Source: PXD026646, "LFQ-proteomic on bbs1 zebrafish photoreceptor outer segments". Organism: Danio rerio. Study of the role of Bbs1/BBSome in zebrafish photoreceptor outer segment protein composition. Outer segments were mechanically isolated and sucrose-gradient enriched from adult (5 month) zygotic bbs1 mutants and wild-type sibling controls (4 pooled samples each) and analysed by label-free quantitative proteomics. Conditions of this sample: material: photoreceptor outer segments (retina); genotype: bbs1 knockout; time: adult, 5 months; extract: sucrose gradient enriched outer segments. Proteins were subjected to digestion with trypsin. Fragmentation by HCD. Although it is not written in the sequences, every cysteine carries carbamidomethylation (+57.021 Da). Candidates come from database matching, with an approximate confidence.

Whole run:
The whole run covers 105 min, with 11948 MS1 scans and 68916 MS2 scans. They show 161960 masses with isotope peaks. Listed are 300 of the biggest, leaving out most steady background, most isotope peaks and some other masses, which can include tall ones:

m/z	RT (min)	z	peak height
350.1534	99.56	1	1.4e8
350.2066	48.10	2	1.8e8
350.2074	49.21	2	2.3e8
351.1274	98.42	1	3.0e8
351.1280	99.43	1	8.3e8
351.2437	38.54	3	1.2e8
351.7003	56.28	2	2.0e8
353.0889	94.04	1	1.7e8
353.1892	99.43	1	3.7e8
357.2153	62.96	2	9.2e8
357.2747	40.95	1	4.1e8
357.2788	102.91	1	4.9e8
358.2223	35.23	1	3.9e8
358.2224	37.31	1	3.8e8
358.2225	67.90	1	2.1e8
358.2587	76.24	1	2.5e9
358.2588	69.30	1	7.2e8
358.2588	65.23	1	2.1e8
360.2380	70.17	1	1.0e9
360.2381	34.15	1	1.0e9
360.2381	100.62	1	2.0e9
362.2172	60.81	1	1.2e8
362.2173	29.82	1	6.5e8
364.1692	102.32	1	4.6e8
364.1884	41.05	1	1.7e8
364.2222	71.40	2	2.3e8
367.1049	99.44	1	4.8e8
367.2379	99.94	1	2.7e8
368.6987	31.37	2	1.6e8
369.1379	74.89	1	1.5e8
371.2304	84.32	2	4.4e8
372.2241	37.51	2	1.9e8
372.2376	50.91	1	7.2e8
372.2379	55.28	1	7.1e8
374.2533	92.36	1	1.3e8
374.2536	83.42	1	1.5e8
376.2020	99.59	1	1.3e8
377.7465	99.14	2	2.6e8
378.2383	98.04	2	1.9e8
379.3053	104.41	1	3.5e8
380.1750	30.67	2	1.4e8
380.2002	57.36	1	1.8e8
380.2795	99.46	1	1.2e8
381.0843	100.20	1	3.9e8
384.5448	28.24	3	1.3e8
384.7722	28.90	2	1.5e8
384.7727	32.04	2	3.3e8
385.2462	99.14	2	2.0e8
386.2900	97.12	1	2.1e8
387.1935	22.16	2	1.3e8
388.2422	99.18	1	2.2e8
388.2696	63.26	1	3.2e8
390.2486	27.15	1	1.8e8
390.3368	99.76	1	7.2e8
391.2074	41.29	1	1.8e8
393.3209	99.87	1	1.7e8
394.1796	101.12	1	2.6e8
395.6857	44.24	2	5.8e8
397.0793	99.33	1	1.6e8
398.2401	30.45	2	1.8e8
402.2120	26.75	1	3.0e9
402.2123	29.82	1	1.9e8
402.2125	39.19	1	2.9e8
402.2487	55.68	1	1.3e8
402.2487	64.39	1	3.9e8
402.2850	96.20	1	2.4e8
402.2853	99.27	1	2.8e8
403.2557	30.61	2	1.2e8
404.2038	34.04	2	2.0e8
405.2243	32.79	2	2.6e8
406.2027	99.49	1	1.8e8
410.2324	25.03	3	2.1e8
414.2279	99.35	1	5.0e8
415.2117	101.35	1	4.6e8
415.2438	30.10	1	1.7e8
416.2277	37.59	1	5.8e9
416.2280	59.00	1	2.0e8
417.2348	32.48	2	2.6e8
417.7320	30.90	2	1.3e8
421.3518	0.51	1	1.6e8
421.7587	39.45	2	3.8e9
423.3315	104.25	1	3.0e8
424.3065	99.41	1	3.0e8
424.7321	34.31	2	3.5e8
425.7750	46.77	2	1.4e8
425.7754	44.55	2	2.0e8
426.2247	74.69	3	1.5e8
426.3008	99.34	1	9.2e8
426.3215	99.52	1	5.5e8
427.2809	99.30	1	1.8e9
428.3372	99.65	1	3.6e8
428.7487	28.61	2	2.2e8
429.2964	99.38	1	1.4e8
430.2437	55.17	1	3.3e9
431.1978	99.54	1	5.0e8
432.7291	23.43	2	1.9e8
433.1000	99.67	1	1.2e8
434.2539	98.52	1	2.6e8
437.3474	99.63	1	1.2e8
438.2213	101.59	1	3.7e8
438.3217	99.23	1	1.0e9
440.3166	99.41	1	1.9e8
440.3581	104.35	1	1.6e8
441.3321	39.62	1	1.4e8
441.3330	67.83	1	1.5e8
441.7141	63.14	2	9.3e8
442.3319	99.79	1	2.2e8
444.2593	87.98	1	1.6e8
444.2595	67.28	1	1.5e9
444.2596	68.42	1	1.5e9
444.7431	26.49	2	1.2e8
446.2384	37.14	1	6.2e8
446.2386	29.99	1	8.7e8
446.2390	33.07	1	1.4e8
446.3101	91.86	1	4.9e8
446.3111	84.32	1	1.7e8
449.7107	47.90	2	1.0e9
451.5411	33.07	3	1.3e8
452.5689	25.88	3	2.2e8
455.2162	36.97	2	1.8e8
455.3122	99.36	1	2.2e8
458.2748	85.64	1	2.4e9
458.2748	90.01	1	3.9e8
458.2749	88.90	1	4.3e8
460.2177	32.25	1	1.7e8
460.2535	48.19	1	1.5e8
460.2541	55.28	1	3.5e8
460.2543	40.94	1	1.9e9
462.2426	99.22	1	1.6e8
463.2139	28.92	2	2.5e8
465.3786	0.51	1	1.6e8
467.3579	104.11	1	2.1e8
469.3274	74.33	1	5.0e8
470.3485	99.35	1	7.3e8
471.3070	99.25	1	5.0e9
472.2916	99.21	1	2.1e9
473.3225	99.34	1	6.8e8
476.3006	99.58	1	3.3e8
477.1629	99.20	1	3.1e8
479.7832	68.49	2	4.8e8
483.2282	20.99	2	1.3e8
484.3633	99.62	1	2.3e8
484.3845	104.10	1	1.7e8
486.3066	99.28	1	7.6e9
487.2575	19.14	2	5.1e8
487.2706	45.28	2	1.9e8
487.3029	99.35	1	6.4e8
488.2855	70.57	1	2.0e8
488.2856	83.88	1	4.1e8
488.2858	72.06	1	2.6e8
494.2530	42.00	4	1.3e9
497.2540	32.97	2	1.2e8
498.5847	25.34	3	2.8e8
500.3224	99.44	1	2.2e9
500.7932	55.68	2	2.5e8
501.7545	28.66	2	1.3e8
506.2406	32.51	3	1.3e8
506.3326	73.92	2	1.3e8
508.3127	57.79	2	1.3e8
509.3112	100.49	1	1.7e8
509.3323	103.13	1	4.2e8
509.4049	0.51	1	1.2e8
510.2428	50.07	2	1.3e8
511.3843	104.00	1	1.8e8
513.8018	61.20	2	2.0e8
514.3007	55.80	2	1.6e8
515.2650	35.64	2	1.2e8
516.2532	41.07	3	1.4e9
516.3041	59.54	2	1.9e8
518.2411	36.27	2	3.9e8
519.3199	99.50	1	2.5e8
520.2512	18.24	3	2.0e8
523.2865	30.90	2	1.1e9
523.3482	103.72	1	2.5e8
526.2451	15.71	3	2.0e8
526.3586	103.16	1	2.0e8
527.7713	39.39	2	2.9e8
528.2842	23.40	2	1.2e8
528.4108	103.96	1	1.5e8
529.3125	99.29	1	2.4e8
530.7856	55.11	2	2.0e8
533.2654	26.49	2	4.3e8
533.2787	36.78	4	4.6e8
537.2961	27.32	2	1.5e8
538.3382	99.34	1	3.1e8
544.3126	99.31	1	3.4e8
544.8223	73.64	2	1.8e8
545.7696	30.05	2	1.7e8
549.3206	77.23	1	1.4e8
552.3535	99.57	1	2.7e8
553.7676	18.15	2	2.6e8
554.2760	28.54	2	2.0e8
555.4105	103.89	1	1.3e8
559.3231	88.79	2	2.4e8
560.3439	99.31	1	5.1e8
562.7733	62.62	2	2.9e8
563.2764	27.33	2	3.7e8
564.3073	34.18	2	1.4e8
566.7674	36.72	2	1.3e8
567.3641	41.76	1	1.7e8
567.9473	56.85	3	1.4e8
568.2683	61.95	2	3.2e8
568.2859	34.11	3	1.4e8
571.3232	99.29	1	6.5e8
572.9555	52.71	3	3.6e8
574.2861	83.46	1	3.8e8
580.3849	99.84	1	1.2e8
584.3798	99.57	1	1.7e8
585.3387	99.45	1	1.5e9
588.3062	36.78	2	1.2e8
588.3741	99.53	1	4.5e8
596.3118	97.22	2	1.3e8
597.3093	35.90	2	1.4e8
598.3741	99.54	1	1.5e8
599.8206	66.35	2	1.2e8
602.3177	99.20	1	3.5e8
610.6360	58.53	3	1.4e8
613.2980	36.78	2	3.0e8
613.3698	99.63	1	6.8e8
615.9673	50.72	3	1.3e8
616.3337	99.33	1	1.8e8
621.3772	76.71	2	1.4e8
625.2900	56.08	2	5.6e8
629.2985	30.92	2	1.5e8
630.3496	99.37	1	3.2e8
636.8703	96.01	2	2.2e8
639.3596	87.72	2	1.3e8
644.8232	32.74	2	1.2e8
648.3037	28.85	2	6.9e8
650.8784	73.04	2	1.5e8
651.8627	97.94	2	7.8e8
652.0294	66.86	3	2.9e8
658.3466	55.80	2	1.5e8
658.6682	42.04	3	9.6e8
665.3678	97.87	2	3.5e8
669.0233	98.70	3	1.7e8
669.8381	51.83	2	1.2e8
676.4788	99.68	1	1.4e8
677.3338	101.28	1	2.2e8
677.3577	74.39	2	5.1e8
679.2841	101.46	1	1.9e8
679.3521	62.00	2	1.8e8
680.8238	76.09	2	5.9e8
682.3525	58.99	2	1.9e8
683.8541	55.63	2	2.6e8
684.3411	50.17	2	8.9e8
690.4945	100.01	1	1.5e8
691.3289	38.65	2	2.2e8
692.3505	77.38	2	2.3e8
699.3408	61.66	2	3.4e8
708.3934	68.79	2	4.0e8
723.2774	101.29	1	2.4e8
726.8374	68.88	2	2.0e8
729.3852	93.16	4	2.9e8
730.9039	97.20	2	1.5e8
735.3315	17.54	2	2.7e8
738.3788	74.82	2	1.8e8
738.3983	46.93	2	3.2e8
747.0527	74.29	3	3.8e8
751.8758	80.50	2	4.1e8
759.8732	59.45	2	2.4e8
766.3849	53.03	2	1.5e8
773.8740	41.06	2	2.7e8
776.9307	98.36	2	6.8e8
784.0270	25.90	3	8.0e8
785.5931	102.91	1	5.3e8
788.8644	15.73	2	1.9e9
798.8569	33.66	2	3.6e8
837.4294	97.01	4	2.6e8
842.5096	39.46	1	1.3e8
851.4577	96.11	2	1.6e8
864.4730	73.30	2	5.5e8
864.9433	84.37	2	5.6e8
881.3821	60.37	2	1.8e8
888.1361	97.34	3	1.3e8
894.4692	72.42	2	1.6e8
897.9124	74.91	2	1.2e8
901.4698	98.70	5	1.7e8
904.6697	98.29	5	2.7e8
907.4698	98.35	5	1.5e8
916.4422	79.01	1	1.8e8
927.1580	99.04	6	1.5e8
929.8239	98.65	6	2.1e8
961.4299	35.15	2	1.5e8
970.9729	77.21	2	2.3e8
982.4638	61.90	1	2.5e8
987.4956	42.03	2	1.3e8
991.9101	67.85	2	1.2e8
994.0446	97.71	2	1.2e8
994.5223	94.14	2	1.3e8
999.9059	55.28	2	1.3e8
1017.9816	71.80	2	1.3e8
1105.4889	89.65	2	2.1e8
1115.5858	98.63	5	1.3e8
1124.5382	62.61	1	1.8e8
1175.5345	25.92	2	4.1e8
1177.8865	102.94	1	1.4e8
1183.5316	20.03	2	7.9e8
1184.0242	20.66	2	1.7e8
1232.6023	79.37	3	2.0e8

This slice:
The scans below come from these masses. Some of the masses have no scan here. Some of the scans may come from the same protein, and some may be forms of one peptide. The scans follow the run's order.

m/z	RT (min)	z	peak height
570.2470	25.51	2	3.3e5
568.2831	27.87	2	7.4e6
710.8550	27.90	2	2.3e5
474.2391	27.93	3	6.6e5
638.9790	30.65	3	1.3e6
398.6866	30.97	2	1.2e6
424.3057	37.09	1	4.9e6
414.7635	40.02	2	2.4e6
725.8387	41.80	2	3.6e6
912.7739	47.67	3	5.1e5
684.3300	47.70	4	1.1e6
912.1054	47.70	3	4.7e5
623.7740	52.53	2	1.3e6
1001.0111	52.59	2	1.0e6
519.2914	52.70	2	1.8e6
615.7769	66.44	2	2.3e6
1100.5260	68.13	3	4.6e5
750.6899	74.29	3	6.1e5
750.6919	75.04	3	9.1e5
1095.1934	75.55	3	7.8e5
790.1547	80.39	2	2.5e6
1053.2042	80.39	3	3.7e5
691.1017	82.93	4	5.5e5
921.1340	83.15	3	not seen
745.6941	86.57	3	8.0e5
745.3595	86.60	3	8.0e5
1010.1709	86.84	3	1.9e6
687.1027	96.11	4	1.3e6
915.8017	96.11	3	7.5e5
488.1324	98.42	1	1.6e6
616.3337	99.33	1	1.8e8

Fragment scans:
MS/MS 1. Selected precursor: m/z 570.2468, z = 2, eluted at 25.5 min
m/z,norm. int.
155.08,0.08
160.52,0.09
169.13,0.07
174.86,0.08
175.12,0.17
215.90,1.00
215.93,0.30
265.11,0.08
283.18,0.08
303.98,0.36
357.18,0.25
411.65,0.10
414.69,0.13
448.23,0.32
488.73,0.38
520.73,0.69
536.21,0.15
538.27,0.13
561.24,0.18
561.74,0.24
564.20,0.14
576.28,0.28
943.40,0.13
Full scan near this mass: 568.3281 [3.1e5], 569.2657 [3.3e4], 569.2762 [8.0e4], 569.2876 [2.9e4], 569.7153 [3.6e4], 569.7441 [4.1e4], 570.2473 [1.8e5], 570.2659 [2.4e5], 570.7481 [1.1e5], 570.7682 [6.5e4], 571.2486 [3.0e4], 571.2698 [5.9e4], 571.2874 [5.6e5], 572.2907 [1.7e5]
Peak assignments: {"y1": 175.12, "y3": 448.23, "y4": 576.28, "y5^2+": 357.18, "y6^2+": 414.69, "b5": 564.20, "a2": 155.08, "a5": 536.21, "p-H2O^2+": 561.24, "p-NH3^2+": 561.74}
Best hit: (-17.03)-QAEDHQSWR
Estimated confidence: highly likely
Protein: Solute carrier family 12 member 5 isoform X1 (slc12a5a, A0AC58JWE2)

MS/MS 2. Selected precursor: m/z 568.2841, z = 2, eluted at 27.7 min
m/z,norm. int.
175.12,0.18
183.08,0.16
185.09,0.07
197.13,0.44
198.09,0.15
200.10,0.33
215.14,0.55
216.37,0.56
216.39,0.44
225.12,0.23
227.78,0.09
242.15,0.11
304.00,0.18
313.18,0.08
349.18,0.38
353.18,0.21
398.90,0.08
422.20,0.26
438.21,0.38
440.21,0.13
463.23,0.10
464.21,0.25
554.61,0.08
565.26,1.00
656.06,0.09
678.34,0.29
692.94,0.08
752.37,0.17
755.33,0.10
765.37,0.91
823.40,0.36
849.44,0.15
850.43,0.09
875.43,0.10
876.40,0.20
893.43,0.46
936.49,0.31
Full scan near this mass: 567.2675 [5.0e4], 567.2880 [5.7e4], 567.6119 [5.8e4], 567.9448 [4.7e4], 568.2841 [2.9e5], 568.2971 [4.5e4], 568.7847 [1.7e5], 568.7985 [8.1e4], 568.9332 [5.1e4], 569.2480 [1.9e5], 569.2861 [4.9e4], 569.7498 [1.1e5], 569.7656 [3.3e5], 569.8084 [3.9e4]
Peak assignments: {"y1": 175.12, "y3": 349.18, "y4": 464.21, "y5": 565.26, "y6": 678.34, "y7": 765.37, "y8": 893.43, "y8-NH3": 876.40, "y8-H2O^2+": 438.21, "b2-H2O": 225.12, "b3-H2O": 353.18, "b4-H2O": 440.21, "a2": 215.14, "internal IQ": 242.15}
Best hit: EIQSITDSSR
Estimated confidence: almost certain
Protein: Solute carrier family 12 member 5 isoform X1 (slc12a5a, A0AC58JWE2)
Probable co-eluting peptide: AQIAAQYSGAR, charge 2, m/z 568.30; its peaks: b2 200.10, b3 313.18, y7 752.37, y8 823.40, y9 936.49

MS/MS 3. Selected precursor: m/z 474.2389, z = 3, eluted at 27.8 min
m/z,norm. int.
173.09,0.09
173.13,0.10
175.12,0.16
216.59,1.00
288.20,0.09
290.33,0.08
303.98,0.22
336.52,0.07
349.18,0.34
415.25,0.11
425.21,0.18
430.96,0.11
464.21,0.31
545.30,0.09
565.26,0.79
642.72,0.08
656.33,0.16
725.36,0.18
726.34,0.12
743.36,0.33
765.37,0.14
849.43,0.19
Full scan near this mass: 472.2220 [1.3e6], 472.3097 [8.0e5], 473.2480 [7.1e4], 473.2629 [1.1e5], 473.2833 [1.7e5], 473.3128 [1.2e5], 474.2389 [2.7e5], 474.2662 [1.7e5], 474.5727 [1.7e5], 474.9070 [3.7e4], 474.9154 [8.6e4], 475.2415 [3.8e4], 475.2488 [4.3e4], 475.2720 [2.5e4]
Compared with scan 2, the neutral mass is about 285.14 Da heavier. Recurring here: scan 2's y1, y3, y4, y5 and y7.
Peak assignments: {"y1": 175.12, "y3": 349.18, "y4": 464.21, "y5": 565.26, "y7": 765.37, "b5": 656.33, "b6": 743.36, "b6-H2O": 725.36, "b6-NH3": 726.34}
Best hit: EREIQSITDSSR
Estimated confidence: almost certain
Protein: Solute carrier family 12 member 5 isoform X1 (slc12a5a, A0AC58JWE2)

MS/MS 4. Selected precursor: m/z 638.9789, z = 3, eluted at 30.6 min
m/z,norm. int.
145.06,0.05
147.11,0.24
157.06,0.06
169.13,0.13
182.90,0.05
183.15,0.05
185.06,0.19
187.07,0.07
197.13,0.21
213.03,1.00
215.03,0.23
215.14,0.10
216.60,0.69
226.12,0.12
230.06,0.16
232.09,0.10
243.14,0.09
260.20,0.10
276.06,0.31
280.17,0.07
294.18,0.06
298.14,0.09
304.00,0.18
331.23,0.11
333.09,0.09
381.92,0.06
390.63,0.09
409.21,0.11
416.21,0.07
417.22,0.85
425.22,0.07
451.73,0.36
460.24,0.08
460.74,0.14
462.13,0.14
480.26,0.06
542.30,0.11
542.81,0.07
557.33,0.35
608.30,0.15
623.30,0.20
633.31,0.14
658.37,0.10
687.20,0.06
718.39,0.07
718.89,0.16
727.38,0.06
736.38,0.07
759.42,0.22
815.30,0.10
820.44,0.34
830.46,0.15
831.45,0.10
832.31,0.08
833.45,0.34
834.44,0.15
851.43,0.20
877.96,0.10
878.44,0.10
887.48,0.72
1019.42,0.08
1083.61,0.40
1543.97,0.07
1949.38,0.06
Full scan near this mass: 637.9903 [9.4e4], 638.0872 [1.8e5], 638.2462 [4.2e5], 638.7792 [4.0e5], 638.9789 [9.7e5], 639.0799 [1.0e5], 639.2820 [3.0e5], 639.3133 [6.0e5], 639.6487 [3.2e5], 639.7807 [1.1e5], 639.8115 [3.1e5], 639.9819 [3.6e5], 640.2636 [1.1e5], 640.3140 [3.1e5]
Peak assignments: {"y1": 147.11, "y2": 260.20, "y3": 331.23, "y5": 557.33, "y6": 658.37, "y7": 759.42, "y8": 830.46, "y9": 887.48, "y11": 1083.61, "y11^2+": 542.30, "y16^2+": 820.44, "y17^2+": 877.96, "b2": 276.06, "b3": 333.09, "b4": 462.13, "b7": 832.31, "y14-H2O^2+": 718.39, "y14-NH3^2+": 718.89, "b6-NH3": 687.20, "b7-NH3": 815.30, "p-NH3^3+": 633.31, "internal PEA": 298.14}
Best hit: CDGEQNKPVGATTPEAIK
Estimated confidence: almost certain
Protein: Solute carrier family 12 member 5 isoform X1 (slc12a5a, A0AC58JWE2)

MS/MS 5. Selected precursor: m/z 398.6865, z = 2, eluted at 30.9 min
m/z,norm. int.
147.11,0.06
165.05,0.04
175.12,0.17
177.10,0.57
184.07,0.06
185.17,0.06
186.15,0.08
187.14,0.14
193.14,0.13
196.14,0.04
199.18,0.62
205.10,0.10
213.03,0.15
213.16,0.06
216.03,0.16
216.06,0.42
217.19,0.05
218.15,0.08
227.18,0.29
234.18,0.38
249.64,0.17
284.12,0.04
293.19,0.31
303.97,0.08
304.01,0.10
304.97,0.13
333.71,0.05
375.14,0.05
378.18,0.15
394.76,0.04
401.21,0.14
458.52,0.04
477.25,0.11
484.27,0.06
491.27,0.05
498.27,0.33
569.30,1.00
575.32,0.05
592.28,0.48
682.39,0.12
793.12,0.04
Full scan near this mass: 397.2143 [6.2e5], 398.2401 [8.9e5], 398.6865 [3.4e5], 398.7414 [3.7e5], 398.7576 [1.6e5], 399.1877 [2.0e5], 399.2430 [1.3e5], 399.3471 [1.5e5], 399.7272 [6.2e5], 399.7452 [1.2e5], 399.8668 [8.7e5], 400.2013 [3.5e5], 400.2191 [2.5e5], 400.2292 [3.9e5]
Peak assignments: {"y1": 147.11, "y2": 218.15, "y3": 378.18, "y4": 477.25, "y5": 592.28, "b2": 205.10, "a2": 177.10, "internal DVC": 375.14}
Best hit: GFDVCAK
Estimated confidence: almost certain
Protein: Solute carrier family 12 member 5 isoform X1 (slc12a5a, A0AC58JWE2)
Probable co-eluting peptide: IIAPPER, charge 2, m/z 398.24; its peaks: y1 175.12, b2 227.18, y3 401.21, y4 498.27, y5 569.30, y6 682.39

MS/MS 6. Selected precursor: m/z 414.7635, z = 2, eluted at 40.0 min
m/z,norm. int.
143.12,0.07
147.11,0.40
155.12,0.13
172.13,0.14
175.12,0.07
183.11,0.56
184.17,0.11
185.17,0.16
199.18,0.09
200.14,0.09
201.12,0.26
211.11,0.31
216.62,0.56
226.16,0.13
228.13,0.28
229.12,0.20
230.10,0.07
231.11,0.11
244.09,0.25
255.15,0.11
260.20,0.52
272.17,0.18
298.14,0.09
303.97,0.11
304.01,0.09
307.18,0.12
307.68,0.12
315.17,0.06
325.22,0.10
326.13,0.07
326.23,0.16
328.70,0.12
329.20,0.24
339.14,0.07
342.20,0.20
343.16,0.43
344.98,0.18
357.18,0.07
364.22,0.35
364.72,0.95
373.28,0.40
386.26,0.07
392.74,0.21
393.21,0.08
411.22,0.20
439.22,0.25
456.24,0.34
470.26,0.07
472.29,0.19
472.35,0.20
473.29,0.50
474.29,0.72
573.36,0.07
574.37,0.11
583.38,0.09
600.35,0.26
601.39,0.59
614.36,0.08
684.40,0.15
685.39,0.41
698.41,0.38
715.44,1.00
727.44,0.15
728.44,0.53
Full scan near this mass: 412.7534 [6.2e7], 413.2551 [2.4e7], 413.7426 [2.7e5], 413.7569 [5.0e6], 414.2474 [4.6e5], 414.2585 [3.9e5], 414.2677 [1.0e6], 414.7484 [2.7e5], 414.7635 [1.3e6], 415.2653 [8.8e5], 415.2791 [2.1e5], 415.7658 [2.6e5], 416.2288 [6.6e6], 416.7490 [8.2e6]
Peak assignments: {"y1": 147.11, "y2": 260.20, "y3": 373.28, "y4": 472.35, "y5": 601.39, "y6": 715.44, "b2": 228.13, "b3": 357.18, "b4": 456.24, "y5-H2O": 583.38, "y6-NH3": 698.41, "b2-NH3": 211.11, "b4-NH3": 439.22, "a2": 200.14, "internal EVI": 342.20, "internal NEV": 343.16}
Best hit: LNEVIIK
Estimated confidence: almost certain
Protein: Solute carrier family 12 member 5 isoform X1 (slc12a5a, A0AC58JWE2)

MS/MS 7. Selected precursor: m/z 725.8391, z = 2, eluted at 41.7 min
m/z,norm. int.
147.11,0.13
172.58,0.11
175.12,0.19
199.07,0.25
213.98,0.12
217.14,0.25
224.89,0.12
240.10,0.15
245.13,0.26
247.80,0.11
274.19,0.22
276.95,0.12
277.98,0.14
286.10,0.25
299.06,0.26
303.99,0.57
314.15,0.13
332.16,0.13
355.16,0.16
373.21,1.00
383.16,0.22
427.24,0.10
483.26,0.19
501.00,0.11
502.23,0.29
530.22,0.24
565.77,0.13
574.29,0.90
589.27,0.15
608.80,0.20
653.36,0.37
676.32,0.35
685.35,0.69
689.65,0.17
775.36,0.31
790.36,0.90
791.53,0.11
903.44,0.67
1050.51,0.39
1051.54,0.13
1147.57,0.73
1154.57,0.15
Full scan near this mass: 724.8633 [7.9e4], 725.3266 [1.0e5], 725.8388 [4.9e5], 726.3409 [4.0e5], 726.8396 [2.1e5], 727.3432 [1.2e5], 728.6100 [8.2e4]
Peak assignments: {"y1": 147.11, "y3": 373.21, "y6": 676.32, "y7": 790.36, "y8": 903.44, "y9": 1050.51, "y10": 1147.57, "y10^2+": 574.29, "b7": 775.36, "y10-NH3^2+": 565.77, "y11-H2O^2+": 608.80, "b2-H2O": 199.07, "b3-H2O": 286.10, "b4-H2O": 383.16, "b5-H2O": 530.22, "internal PF-CO": 217.14, "internal PF": 245.13, "internal SPF-H2O": 314.15, "internal SPF": 332.16}
Best hit: ESSPFINSTDPEK
Estimated confidence: almost certain
Protein: Solute carrier family 12 member 5 isoform X1 (slc12a5a, A0AC58JWE2)

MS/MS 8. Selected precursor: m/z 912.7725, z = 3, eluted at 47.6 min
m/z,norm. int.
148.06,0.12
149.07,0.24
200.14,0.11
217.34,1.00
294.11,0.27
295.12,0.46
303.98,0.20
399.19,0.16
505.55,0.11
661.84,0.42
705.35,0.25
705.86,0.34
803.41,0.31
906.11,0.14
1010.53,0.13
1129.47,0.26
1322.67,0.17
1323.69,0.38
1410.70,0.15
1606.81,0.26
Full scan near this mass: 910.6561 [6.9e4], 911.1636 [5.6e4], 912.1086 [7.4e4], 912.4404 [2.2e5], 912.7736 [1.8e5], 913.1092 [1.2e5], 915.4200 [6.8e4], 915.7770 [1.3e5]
Peak assignments: {"y3": 399.19, "y8": 1010.53, "y11": 1322.67, "y11^2+": 661.84, "y12^2+": 705.35, "y14^2+": 803.41, "b9": 1129.47, "p-H2O^3+": 906.11}
Best hit: EQKPEEECVPVSPSQQEQLIHDK picked at isotope +2
Estimated confidence: about even
Protein: Solute carrier family 12 member 5 isoform X1 (slc12a5a, A0AC58JWE2), if the peptide is right

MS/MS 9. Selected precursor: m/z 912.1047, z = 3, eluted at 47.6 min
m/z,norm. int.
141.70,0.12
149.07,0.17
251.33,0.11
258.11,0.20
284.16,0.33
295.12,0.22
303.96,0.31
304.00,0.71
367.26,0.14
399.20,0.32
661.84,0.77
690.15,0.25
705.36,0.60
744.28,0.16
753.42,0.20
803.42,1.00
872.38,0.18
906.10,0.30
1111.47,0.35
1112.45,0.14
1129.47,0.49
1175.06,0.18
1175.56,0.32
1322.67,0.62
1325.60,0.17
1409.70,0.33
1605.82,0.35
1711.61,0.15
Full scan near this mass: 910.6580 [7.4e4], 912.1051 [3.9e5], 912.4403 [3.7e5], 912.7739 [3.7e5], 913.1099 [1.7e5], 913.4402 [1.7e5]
Peak assignments: {"y3": 399.20, "y6": 753.42, "y11": 1322.67, "y11^2+": 661.84, "y12": 1409.70, "y12^2+": 705.36, "y14": 1605.82, "y14^2+": 803.42, "y20^2+": 1175.06, "b2": 258.11, "b9": 1129.47, "b11": 1325.60, "b9-H2O": 1111.47, "b9-NH3": 1112.45, "p-H2O^3+": 906.10, "internal PVS": 284.16, "y20^2+ isotope": 1175.56}
Best hit: EQKPEEECVPVSPSQQEQLIHDK
Estimated confidence: highly likely
Protein: Solute carrier family 12 member 5 isoform X1 (slc12a5a, A0AC58JWE2)

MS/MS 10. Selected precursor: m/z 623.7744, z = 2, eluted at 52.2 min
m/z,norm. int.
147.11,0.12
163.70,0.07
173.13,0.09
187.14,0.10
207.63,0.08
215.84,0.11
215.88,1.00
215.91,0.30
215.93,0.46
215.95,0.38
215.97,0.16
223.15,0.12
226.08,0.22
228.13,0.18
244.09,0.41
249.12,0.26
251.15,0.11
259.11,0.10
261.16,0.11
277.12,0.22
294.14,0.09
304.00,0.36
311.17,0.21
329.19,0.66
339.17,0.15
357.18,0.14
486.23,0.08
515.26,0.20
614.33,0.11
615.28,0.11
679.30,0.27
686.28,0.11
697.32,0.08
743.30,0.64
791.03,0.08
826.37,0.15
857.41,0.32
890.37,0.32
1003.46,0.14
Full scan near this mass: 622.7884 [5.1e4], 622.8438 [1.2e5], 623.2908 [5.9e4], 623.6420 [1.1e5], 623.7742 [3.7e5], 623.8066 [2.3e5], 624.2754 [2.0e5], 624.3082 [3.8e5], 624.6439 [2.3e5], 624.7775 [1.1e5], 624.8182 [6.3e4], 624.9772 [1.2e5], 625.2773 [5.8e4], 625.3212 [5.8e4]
Peak assignments: {"y1": 147.11, "y5": 686.28, "y6": 743.30, "y7": 890.37, "y8": 1003.46, "b2": 244.09, "b3": 357.18, "y6-CH4SO": 679.30, "y7-CH4SO": 826.37, "b2-H2O": 226.08, "b3-H2O": 339.17, "b4-H2O": 486.23}
Best hit: ENLFGNYM(+15.99)DK
Estimated confidence: almost certain
Protein: Solute carrier family 12 member 5 isoform X1 (slc12a5a, A0AC58JWE2)

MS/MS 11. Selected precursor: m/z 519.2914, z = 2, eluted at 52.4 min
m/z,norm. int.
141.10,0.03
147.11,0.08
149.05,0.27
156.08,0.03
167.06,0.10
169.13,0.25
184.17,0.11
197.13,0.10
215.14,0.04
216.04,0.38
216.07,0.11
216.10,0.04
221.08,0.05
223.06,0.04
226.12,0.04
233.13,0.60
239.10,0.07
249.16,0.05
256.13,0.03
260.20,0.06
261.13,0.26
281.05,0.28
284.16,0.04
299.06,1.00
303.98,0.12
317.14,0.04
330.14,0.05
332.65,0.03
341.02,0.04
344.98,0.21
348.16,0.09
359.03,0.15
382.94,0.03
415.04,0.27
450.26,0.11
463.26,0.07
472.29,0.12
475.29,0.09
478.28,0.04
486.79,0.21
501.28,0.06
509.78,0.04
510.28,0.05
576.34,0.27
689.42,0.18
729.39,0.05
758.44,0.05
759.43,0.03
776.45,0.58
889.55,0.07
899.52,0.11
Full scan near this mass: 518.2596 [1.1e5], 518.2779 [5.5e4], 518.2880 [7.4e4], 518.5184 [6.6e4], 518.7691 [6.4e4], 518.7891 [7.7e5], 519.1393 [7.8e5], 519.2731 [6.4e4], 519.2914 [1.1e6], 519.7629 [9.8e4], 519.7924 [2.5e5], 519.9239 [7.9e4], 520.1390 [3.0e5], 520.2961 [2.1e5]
Peak assignments: {"y1": 147.11, "y2": 260.20, "y4": 475.29, "y5": 576.34, "y6": 689.42, "y7": 776.45, "b2": 261.13, "b3": 348.16, "y7-H2O": 758.44, "y7-NH3": 759.43, "b2-CH4SO": 197.13, "b3-CH4SO": 284.16, "b3-H2O": 330.14, "a2": 233.13, "p-CH4SO^2+": 486.79, "p-H2O^2+": 509.78, "p-NH3^2+": 510.28, "internal TSQ": 317.14}
Best hit: M(+15.99)LSLTSQLK picked at isotope +1
Estimated confidence: almost certain
Protein: Solute carrier family 12 member 5 isoform X1 (slc12a5a, A0AC58JWE2)

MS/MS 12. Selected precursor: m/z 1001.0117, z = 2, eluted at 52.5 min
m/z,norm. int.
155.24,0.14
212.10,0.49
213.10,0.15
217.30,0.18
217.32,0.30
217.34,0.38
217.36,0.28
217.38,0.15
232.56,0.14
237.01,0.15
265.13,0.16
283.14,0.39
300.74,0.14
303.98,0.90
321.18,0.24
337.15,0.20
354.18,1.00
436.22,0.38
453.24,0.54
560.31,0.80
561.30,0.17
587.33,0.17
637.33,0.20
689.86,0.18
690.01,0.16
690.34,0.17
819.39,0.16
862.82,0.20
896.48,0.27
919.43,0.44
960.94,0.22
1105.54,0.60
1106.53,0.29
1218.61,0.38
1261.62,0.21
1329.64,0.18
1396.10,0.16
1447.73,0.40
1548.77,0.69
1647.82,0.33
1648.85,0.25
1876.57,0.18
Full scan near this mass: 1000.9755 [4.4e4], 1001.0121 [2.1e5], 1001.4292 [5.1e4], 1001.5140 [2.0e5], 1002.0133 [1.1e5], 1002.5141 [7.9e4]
Peak assignments: {"y3": 321.18, "y6": 560.31, "y9": 919.43, "y11": 1105.54, "y12": 1218.61, "y14": 1447.73, "y15": 1548.77, "y16": 1647.82, "b2": 212.10, "b3": 283.14, "b4": 354.18, "b5": 453.24, "b9": 896.48, "y13-NH3": 1329.64, "b3-H2O": 265.13, "b4-NH3": 337.15, "b5-NH3": 436.22, "b7-H2O": 637.33}
Best hit: NPAAVTTQLSVTEEPAASSK
Estimated confidence: almost certain
Protein: Solute carrier family 12 member 5 isoform X1 (slc12a5a, A0AC58JWE2)

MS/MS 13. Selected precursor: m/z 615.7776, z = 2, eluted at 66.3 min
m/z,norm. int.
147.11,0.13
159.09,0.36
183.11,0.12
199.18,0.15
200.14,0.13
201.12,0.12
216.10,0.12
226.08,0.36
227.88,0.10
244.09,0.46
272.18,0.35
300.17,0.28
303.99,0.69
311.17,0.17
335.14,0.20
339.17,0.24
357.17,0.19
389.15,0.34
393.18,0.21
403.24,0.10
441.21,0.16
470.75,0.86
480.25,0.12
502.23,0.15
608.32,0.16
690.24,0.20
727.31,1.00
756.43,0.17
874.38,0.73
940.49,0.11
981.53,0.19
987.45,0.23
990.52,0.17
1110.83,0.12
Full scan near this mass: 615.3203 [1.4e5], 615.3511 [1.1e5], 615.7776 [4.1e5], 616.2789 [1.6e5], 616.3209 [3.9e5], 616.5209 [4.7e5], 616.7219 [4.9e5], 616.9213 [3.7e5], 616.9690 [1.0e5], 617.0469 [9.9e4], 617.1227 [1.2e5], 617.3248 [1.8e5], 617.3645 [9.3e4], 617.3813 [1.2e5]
Compared with scan 10, this peptide measures about 15.99 Da lighter. Recurring here: scan 10's b2, b3 and y1. Shifted by that mass: that scan's y6 to 727.31, y7 to 874.38, y8 to 987.45.
Peak assignments: {"y1": 147.11, "y3": 393.18, "y6": 727.31, "y7": 874.38, "y8": 987.45, "b2": 244.09, "b3": 357.17, "b2-H2O": 226.08, "b3-H2O": 339.17, "a2": 216.10}
Best hit: ENLFGNYMDK
Estimated confidence: almost certain
Protein: Solute carrier family 12 member 5 isoform X1 (slc12a5a, A0AC58JWE2)

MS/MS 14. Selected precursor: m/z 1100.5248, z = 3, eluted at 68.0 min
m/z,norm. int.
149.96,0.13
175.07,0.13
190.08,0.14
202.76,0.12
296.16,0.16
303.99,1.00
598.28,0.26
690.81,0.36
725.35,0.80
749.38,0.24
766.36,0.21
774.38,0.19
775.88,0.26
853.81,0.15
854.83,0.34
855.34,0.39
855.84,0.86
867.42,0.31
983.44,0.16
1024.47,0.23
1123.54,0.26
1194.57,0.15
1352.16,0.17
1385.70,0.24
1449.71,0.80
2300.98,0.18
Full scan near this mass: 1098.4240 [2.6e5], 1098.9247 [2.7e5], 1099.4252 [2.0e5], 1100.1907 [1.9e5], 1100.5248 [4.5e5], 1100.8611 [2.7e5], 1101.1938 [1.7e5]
Peak assignments: {"y6": 749.38, "y8": 1024.47, "y9": 1123.54, "y10": 1194.57, "y13": 1449.71, "y13^2+": 725.35, "y14^2+": 775.88, "b6": 598.28, "b8": 766.36, "b9": 867.42, "y13-CH4SO": 1385.70, "internal PPT": 296.16}
Best hit: STNPPTPATPQSPSADAQTPGTAVQM(+15.99)TWSEVK picked at isotope +1
Estimated confidence: highly likely
Protein: Solute carrier family 12 member 5 isoform X1 (slc12a5a, A0AC58JWE2)

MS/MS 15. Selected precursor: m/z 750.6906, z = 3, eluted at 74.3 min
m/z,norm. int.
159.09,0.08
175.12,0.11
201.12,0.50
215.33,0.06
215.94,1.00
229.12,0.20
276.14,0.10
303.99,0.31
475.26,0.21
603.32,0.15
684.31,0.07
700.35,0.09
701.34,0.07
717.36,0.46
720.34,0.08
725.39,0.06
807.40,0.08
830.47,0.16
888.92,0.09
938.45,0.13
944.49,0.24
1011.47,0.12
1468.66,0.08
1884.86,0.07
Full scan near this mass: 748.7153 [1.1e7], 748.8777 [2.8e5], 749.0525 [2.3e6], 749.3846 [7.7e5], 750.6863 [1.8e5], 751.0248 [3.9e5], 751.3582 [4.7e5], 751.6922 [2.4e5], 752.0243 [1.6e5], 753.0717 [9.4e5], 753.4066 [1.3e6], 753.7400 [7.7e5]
Peak assignments: {"y1": 175.12, "y4": 475.26, "y5": 603.32, "y6": 717.36, "y8": 944.49, "y13^2+": 807.40, "y16^2+": 1011.47, "b2": 229.12, "y6-NH3": 700.35, "y12-NH3": 1468.66, "a2": 201.12, "internal M(+15.99)K": 276.14, "immonium W": 159.09}
Best hit: DLFNM(+15.99)KPEWENLNQSNVR
Estimated confidence: highly likely
Protein: Solute carrier family 12 member 5 isoform X1 (slc12a5a, A0AC58JWE2)

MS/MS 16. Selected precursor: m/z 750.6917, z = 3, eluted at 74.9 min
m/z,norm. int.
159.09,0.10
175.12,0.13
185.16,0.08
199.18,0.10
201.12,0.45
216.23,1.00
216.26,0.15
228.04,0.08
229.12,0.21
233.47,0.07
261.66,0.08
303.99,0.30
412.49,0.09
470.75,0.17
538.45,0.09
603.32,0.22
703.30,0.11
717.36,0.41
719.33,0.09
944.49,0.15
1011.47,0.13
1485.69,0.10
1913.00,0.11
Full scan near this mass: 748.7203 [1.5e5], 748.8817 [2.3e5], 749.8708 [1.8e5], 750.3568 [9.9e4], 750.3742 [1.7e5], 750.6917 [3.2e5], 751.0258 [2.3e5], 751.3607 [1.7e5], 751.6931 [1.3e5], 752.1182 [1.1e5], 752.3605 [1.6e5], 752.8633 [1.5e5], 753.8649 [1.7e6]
Same precursor as scan 15. Recurring here: scan 15's b2, y1, y5, y6, y8 and y16^2+.
Peak assignments: {"y1": 175.12, "y5": 603.32, "y6": 717.36, "y8": 944.49, "y16^2+": 1011.47, "b2": 229.12, "a2": 201.12, "immonium W": 159.09}
Best hit: DLFNM(+15.99)KPEWENLNQSNVR
Estimated confidence: highly likely
Protein: Solute carrier family 12 member 5 isoform X1 (slc12a5a, A0AC58JWE2)

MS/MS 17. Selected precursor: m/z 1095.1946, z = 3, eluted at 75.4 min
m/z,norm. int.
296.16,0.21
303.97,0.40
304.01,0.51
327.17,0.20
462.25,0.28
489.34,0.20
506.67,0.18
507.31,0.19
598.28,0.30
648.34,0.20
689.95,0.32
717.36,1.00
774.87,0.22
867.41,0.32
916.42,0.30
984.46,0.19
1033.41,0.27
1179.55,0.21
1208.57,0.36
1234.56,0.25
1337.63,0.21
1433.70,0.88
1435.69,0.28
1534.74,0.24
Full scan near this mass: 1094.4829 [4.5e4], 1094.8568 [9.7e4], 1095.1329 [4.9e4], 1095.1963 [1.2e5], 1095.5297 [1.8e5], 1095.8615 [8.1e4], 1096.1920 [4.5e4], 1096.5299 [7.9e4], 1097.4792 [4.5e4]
Peak assignments: {"y4": 462.25, "y5": 648.34, "y13": 1433.70, "y13^2+": 717.36, "y14": 1534.74, "y23^2+": 1208.57, "b6": 598.28, "b9": 867.41, "b12": 1179.55, "y17-NH3^2+": 916.42, "internal PPT": 296.16}
Best hit: STNPPTPATPQSPSADAQTPGTAVQMTWSEVK picked at isotope +1
Estimated confidence: about even
Protein: Solute carrier family 12 member 5 isoform X1 (slc12a5a, A0AC58JWE2), if the peptide is right

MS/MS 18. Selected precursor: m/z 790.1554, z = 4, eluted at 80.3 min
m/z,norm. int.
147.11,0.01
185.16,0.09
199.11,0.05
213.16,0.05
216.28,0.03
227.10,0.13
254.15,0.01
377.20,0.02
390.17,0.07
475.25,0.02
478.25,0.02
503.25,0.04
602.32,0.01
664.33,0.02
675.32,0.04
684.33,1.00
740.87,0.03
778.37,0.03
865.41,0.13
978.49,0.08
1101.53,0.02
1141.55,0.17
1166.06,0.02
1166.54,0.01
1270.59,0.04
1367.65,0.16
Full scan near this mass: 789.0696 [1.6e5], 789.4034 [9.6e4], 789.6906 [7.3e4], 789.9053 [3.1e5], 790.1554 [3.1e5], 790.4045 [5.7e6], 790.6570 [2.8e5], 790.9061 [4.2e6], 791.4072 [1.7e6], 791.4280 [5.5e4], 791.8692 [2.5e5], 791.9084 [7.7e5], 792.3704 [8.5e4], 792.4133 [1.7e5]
Peak assignments: {"y1": 147.11, "y6^3+": 254.15, "y19^2+": 1101.53, "y20^2+": 1166.06}
Best hit: GLTIVGTALEGTYLENHDQGQQAEQSLRK picked at isotope +1
Estimated confidence: about even
Protein: Solute carrier family 12 member 5 isoform X1 (slc12a5a, A0AC58JWE2), if the peptide is right

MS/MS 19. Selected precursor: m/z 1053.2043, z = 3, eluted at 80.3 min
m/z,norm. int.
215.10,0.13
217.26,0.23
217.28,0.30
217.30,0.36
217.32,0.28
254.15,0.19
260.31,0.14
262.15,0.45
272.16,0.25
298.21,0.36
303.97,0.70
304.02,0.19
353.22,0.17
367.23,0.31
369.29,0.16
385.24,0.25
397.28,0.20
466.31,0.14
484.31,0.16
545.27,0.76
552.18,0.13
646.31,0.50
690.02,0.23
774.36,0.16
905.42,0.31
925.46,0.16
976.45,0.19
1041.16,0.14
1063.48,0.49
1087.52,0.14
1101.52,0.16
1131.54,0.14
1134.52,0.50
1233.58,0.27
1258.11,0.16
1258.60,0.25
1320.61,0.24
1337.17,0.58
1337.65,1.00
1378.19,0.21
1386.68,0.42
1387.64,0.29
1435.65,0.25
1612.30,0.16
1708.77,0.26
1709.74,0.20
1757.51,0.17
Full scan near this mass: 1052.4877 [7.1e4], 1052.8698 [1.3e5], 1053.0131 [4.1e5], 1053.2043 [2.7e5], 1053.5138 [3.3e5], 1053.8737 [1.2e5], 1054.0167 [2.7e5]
Peak assignments: {"y19^2+": 1101.52, "y22^2+": 1258.11, "y24^2+": 1337.17, "y25^2+": 1386.68, "b3": 272.16, "b4": 385.24, "b5": 484.31, "y25-NH3^2+": 1378.19, "b3-H2O": 254.15, "b4-H2O": 367.23, "b5-H2O": 466.31}
Best hit: GLTIVGTALEGTYLENHDQGQQAEQSLRK picked at isotope +1
Estimated confidence: about even
Protein: Solute carrier family 12 member 5 isoform X1 (slc12a5a, A0AC58JWE2), if the peptide is right

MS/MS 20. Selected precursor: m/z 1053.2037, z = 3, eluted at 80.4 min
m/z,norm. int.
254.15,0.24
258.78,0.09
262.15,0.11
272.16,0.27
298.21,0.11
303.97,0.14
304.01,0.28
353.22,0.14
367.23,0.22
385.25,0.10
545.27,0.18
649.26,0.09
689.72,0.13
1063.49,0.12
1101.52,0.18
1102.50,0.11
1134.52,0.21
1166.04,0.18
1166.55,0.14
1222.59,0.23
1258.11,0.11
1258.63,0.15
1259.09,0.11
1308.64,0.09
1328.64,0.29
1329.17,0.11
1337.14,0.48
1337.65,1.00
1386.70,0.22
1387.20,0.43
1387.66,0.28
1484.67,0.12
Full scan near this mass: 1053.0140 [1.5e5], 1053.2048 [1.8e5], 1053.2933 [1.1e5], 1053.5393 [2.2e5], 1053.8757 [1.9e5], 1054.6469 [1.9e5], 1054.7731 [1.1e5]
Peak assignments: {"y19^2+": 1101.52, "y20^2+": 1166.04, "y21^2+": 1222.59, "y22^2+": 1258.11, "y23^2+": 1308.64, "y24^2+": 1337.14, "y25^2+": 1386.70, "b3": 272.16, "b4": 385.25, "y24-NH3^2+": 1328.64, "b3-H2O": 254.15, "b4-H2O": 367.23, "y24^2+ isotope": 1337.65, "y25^2+ isotope": 1387.20}
Best hit: GLTIVGTALEGTYLENHDQGQQAEQSLRK picked at isotope +1
Estimated confidence: highly likely
Protein: Solute carrier family 12 member 5 isoform X1 (slc12a5a, A0AC58JWE2)

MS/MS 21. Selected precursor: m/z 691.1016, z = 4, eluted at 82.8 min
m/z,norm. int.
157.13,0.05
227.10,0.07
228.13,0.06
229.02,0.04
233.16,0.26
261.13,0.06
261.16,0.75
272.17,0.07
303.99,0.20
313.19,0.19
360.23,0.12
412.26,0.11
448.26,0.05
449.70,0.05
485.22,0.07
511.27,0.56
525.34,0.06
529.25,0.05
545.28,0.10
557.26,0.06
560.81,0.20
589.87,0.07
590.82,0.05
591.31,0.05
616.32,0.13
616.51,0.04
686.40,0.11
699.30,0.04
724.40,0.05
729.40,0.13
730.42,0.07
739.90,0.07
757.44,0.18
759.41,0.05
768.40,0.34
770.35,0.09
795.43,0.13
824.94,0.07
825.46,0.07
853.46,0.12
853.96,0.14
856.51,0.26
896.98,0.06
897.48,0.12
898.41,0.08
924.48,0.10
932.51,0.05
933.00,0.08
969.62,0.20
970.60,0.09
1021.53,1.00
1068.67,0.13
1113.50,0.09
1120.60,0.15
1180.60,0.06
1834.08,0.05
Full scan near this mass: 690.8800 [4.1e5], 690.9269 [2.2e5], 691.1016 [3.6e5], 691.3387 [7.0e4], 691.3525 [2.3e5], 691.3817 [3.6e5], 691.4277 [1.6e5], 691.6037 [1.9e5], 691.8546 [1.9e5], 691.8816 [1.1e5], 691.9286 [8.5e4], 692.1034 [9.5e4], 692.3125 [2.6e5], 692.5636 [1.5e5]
Peak assignments: {"y2": 272.17, "y4": 545.28, "y5": 616.32, "y6": 729.40, "y10^2+": 590.82, "y13^2+": 739.90, "y14^2+": 768.40, "y15^2+": 824.94, "y16^2+": 853.46, "y17^2+": 896.98, "y18^2+": 932.51, "b7": 770.35, "b8": 898.41, "b8^2+": 449.70, "b9^2+": 485.22, "b11": 1113.50, "b11^2+": 557.26, "y14-H2O^2+": 759.41, "internal GLG": 228.13, "internal LVQA": 412.26, "y16^2+ isotope": 853.96, "y17^2+ isotope": 897.48}
Best hit: DAM(+15.99)SHLVQASGLGGLQHNTVLASWPR
Estimated confidence: highly likely
Protein: Solute carrier family 12 member 5 isoform X1 (slc12a5a, A0AC58JWE2)

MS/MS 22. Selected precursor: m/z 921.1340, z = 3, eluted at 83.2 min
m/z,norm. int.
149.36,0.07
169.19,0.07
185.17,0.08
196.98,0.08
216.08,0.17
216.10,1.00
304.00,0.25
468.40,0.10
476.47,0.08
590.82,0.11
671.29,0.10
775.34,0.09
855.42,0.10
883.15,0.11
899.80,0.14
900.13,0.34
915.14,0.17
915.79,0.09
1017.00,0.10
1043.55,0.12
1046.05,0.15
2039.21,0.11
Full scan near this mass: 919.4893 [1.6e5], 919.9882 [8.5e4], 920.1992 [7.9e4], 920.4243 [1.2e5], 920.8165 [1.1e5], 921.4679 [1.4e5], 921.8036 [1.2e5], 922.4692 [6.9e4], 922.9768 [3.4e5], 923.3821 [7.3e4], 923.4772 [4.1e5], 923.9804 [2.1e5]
Peak assignments: {"y9": 1043.55, "y10^2+": 590.82, "y20^2+": 1046.05, "b6": 671.29, "b20^2+": 1017.00, "p-CH4SO^3+": 899.80, "p-H2O^3+": 915.14, "p-CH4SO^3+ isotope": 900.13}
Best hit: DAM(+15.99)SHLVQASGLGGLQHNTVLASWPR
Estimated confidence: about even
Protein: Solute carrier family 12 member 5 isoform X1 (slc12a5a, A0AC58JWE2), if the peptide is right

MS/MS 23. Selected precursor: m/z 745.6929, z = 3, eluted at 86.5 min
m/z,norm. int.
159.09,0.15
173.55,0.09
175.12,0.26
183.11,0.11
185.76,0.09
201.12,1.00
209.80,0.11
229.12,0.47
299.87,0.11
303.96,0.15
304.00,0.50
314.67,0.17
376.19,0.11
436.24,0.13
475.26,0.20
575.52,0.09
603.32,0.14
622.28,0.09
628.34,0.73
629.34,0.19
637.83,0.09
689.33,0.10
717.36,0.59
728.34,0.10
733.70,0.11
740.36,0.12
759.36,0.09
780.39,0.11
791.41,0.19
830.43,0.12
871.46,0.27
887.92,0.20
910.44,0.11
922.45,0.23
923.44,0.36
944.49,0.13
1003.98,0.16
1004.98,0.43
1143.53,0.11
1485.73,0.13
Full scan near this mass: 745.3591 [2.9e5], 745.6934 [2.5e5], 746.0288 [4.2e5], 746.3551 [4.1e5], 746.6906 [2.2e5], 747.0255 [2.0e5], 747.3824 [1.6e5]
Peak assignments: {"y1": 175.12, "y4": 475.26, "y5": 603.32, "y6": 717.36, "y7": 830.43, "y8": 944.49, "y12": 1485.73, "b2": 229.12, "b3": 376.19, "b12^2+": 759.36, "b9-H2O": 1143.53, "a2": 201.12, "immonium W": 159.09}
Best hit: DLFNMKPEWENLNQSNVR picked at isotope +1
Estimated confidence: highly likely
Protein: Solute carrier family 12 member 5 isoform X1 (slc12a5a, A0AC58JWE2)

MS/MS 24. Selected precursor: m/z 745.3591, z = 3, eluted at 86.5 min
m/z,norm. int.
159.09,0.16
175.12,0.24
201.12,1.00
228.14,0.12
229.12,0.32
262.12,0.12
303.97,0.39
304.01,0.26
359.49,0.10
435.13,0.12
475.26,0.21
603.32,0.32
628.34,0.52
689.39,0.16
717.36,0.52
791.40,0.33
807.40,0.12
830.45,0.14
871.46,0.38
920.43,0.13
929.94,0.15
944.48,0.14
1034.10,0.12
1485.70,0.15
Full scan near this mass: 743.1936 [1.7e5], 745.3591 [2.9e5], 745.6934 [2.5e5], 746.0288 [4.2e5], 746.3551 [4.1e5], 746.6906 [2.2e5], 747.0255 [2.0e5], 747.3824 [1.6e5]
Compared with scan 15, this peptide measures about 15.99 Da lighter. The peaks in common include scan 15's b2, y1, y4, y5, y6, y8 and y13^2+.
Peak assignments: {"y1": 175.12, "y4": 475.26, "y5": 603.32, "y6": 717.36, "y7": 830.45, "y8": 944.48, "y12": 1485.70, "y13^2+": 807.40, "y15^2+": 929.94, "b2": 229.12, "a2": 201.12, "internal NL": 228.14, "internal FN": 262.12, "immonium W": 159.09}
Best hit: DLFNMKPEWENLNQSNVR
Estimated confidence: almost certain
Protein: Solute carrier family 12 member 5 isoform X1 (slc12a5a, A0AC58JWE2)

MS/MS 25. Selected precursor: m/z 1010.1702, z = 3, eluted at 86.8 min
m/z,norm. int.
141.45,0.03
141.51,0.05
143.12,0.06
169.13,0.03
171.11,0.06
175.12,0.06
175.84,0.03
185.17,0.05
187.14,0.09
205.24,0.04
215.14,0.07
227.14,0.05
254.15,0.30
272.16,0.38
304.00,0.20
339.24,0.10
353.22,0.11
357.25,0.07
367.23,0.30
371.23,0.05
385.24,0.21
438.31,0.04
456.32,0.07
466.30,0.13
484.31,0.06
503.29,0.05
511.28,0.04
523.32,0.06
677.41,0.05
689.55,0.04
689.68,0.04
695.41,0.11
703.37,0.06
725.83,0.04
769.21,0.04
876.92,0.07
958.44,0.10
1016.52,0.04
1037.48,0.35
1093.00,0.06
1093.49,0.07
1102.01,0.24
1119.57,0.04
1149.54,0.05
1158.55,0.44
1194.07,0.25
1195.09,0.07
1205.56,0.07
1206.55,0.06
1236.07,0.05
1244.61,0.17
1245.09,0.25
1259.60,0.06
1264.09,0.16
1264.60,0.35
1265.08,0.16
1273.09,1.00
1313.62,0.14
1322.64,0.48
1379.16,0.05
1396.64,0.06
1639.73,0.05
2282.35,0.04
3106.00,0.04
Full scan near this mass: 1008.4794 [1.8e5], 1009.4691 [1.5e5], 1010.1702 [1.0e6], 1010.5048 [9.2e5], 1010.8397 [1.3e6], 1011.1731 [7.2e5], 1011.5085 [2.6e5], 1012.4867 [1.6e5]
Peak assignments: {"y1": 175.12, "y4": 503.29, "y6": 703.37, "y9": 1016.52, "y11": 1259.60, "y12": 1396.64, "y14": 1639.73, "y15^2+": 876.92, "y16^2+": 958.44, "y18^2+": 1037.48, "y19^2+": 1102.01, "y20^2+": 1158.55, "y21^2+": 1194.07, "y22^2+": 1244.61, "y23^2+": 1273.09, "y24^2+": 1322.64, "y25^2+": 1379.16, "b2": 171.11, "b3": 272.16, "b4": 385.24, "b5": 484.31, "y19-H2O^2+": 1093.00, "y19-NH3^2+": 1093.49, "y20-H2O^2+": 1149.54, "y22-NH3^2+": 1236.07, "y23-H2O^2+": 1264.09, "y23-NH3^2+": 1264.60, "y24-H2O^2+": 1313.62, "b3-H2O": 254.15, "b4-H2O": 367.23, "b5-H2O": 466.30, "b6-H2O": 523.32, "b8-H2O": 695.41, "a2": 143.12, "a4": 357.25, "a5": 456.32, "internal LT-CO": 187.14, "internal LT": 215.14, "internal TIVG": 371.23}
Best hit: GLTIVGTALEGTYLENHDQGQQAEQSLR
Estimated confidence: almost certain
Protein: Solute carrier family 12 member 5 isoform X1 (slc12a5a, A0AC58JWE2)

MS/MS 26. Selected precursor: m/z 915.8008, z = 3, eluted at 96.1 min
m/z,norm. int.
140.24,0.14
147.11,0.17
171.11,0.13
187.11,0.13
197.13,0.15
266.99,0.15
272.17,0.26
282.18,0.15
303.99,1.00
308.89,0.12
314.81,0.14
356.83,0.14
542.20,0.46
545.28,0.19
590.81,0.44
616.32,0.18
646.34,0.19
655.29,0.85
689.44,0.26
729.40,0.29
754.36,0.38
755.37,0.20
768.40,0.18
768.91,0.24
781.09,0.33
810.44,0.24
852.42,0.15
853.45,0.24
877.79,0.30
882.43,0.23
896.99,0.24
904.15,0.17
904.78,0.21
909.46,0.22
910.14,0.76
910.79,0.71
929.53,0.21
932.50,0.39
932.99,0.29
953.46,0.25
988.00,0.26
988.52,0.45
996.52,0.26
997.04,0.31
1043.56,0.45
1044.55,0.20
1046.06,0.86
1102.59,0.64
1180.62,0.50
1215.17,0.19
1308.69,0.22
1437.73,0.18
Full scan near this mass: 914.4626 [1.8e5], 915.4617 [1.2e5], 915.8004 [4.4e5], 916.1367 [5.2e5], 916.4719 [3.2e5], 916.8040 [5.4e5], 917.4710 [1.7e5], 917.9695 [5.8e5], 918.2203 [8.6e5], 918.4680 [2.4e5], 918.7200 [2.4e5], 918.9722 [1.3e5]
Relative to scan 21, the neutral mass is about 16.00 Da lighter. The peaks in common include that scan's y4, y5, y6, y10^2+, y14^2+, y16^2+, y17^2+ and y18^2+. Moved by the same mass: scan 21's b7 to 754.36, b8 to 882.43.
Peak assignments: {"y2": 272.17, "y4": 545.28, "y5": 616.32, "y6": 729.40, "y8": 929.53, "y9": 1043.56, "y10": 1180.62, "y10^2+": 590.81, "y11": 1308.69, "y14^2+": 768.40, "y16^2+": 853.45, "y17^2+": 896.99, "y18^2+": 932.50, "y19^2+": 996.52, "y20^2+": 1046.06, "y21^2+": 1102.59, "b5": 542.20, "b6": 655.29, "b7": 754.36, "b8": 882.43, "b9": 953.46, "b15": 1437.73, "y11-NH3^2+": 646.34, "y19-NH3^2+": 988.00, "p-NH3^3+": 910.14, "internal GL": 171.11, "y14^2+ isotope": 768.91}
Best hit: DAMSHLVQASGLGGLQHNTVLASWPR
Estimated confidence: almost certain
Protein: Solute carrier family 12 member 5 isoform X1 (slc12a5a, A0AC58JWE2)

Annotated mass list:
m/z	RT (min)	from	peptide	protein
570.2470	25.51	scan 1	(-17.03)-QAEDHQSWR	slc12a5a
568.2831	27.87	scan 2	EIQSITDSSR	slc12a5a
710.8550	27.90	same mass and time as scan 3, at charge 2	EREIQSITDSSR	slc12a5a
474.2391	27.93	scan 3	EREIQSITDSSR	slc12a5a
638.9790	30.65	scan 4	CDGEQNKPVGATTPEAIK	slc12a5a
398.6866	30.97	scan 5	GFDVCAK	slc12a5a
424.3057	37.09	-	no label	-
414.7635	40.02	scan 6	LNEVIIK	slc12a5a
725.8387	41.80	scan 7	ESSPFINSTDPEK	slc12a5a
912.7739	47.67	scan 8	EQKPEEECVPVSPSQQEQLIHDK picked at isotope +2 (uncertain)	slc12a5a, if the peptide is right
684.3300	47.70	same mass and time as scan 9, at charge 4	EQKPEEECVPVSPSQQEQLIHDK	slc12a5a
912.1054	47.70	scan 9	EQKPEEECVPVSPSQQEQLIHDK	slc12a5a
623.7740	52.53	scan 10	ENLFGNYM(+15.99)DK	slc12a5a
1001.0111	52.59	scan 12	NPAAVTTQLSVTEEPAASSK	slc12a5a
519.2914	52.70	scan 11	M(+15.99)LSLTSQLK picked at isotope +1	slc12a5a
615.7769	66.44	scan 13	ENLFGNYMDK	slc12a5a
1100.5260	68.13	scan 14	STNPPTPATPQSPSADAQTPGTAVQM(+15.99)TWSEVK picked at isotope +1	slc12a5a
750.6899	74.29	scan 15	DLFNM(+15.99)KPEWENLNQSNVR	slc12a5a
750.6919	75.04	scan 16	DLFNM(+15.99)KPEWENLNQSNVR	slc12a5a
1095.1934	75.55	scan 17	STNPPTPATPQSPSADAQTPGTAVQMTWSEVK picked at isotope +1 (uncertain)	slc12a5a, if the peptide is right
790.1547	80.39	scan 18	GLTIVGTALEGTYLENHDQGQQAEQSLRK picked at isotope +1 (uncertain)	slc12a5a, if the peptide is right
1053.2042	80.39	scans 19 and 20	GLTIVGTALEGTYLENHDQGQQAEQSLRK picked at isotope +1	slc12a5a
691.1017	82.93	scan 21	DAM(+15.99)SHLVQASGLGGLQHNTVLASWPR	slc12a5a
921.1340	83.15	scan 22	DAM(+15.99)SHLVQASGLGGLQHNTVLASWPR (uncertain)	slc12a5a, if the peptide is right
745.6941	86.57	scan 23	DLFNMKPEWENLNQSNVR picked at isotope +1	slc12a5a
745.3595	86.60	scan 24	DLFNMKPEWENLNQSNVR	slc12a5a
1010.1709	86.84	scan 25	GLTIVGTALEGTYLENHDQGQQAEQSLR	slc12a5a
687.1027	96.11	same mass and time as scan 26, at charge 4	DAMSHLVQASGLGGLQHNTVLASWPR	slc12a5a
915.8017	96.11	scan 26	DAMSHLVQASGLGGLQHNTVLASWPR	slc12a5a
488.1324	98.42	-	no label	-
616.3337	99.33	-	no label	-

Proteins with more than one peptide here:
- Scans 1, 2, 3, 4, 5, 6, 7, 9, 10, 11, 12, 13, 14, 15, 16, 20, 21, 23, 24, 25 and 26: 16 peptides of Solute carrier family 12 member 5 isoform X1 (slc12a5a, A0AC58JWE2). These scans cover residues 45-57, 321-327, 379-388, 713-721, 725-753, 774-799, 803-811, 949-960, 967-1077 and 1085-1091 of its 1145 residues. Scans 8, 17, 18, 19 and 22 may belong here too.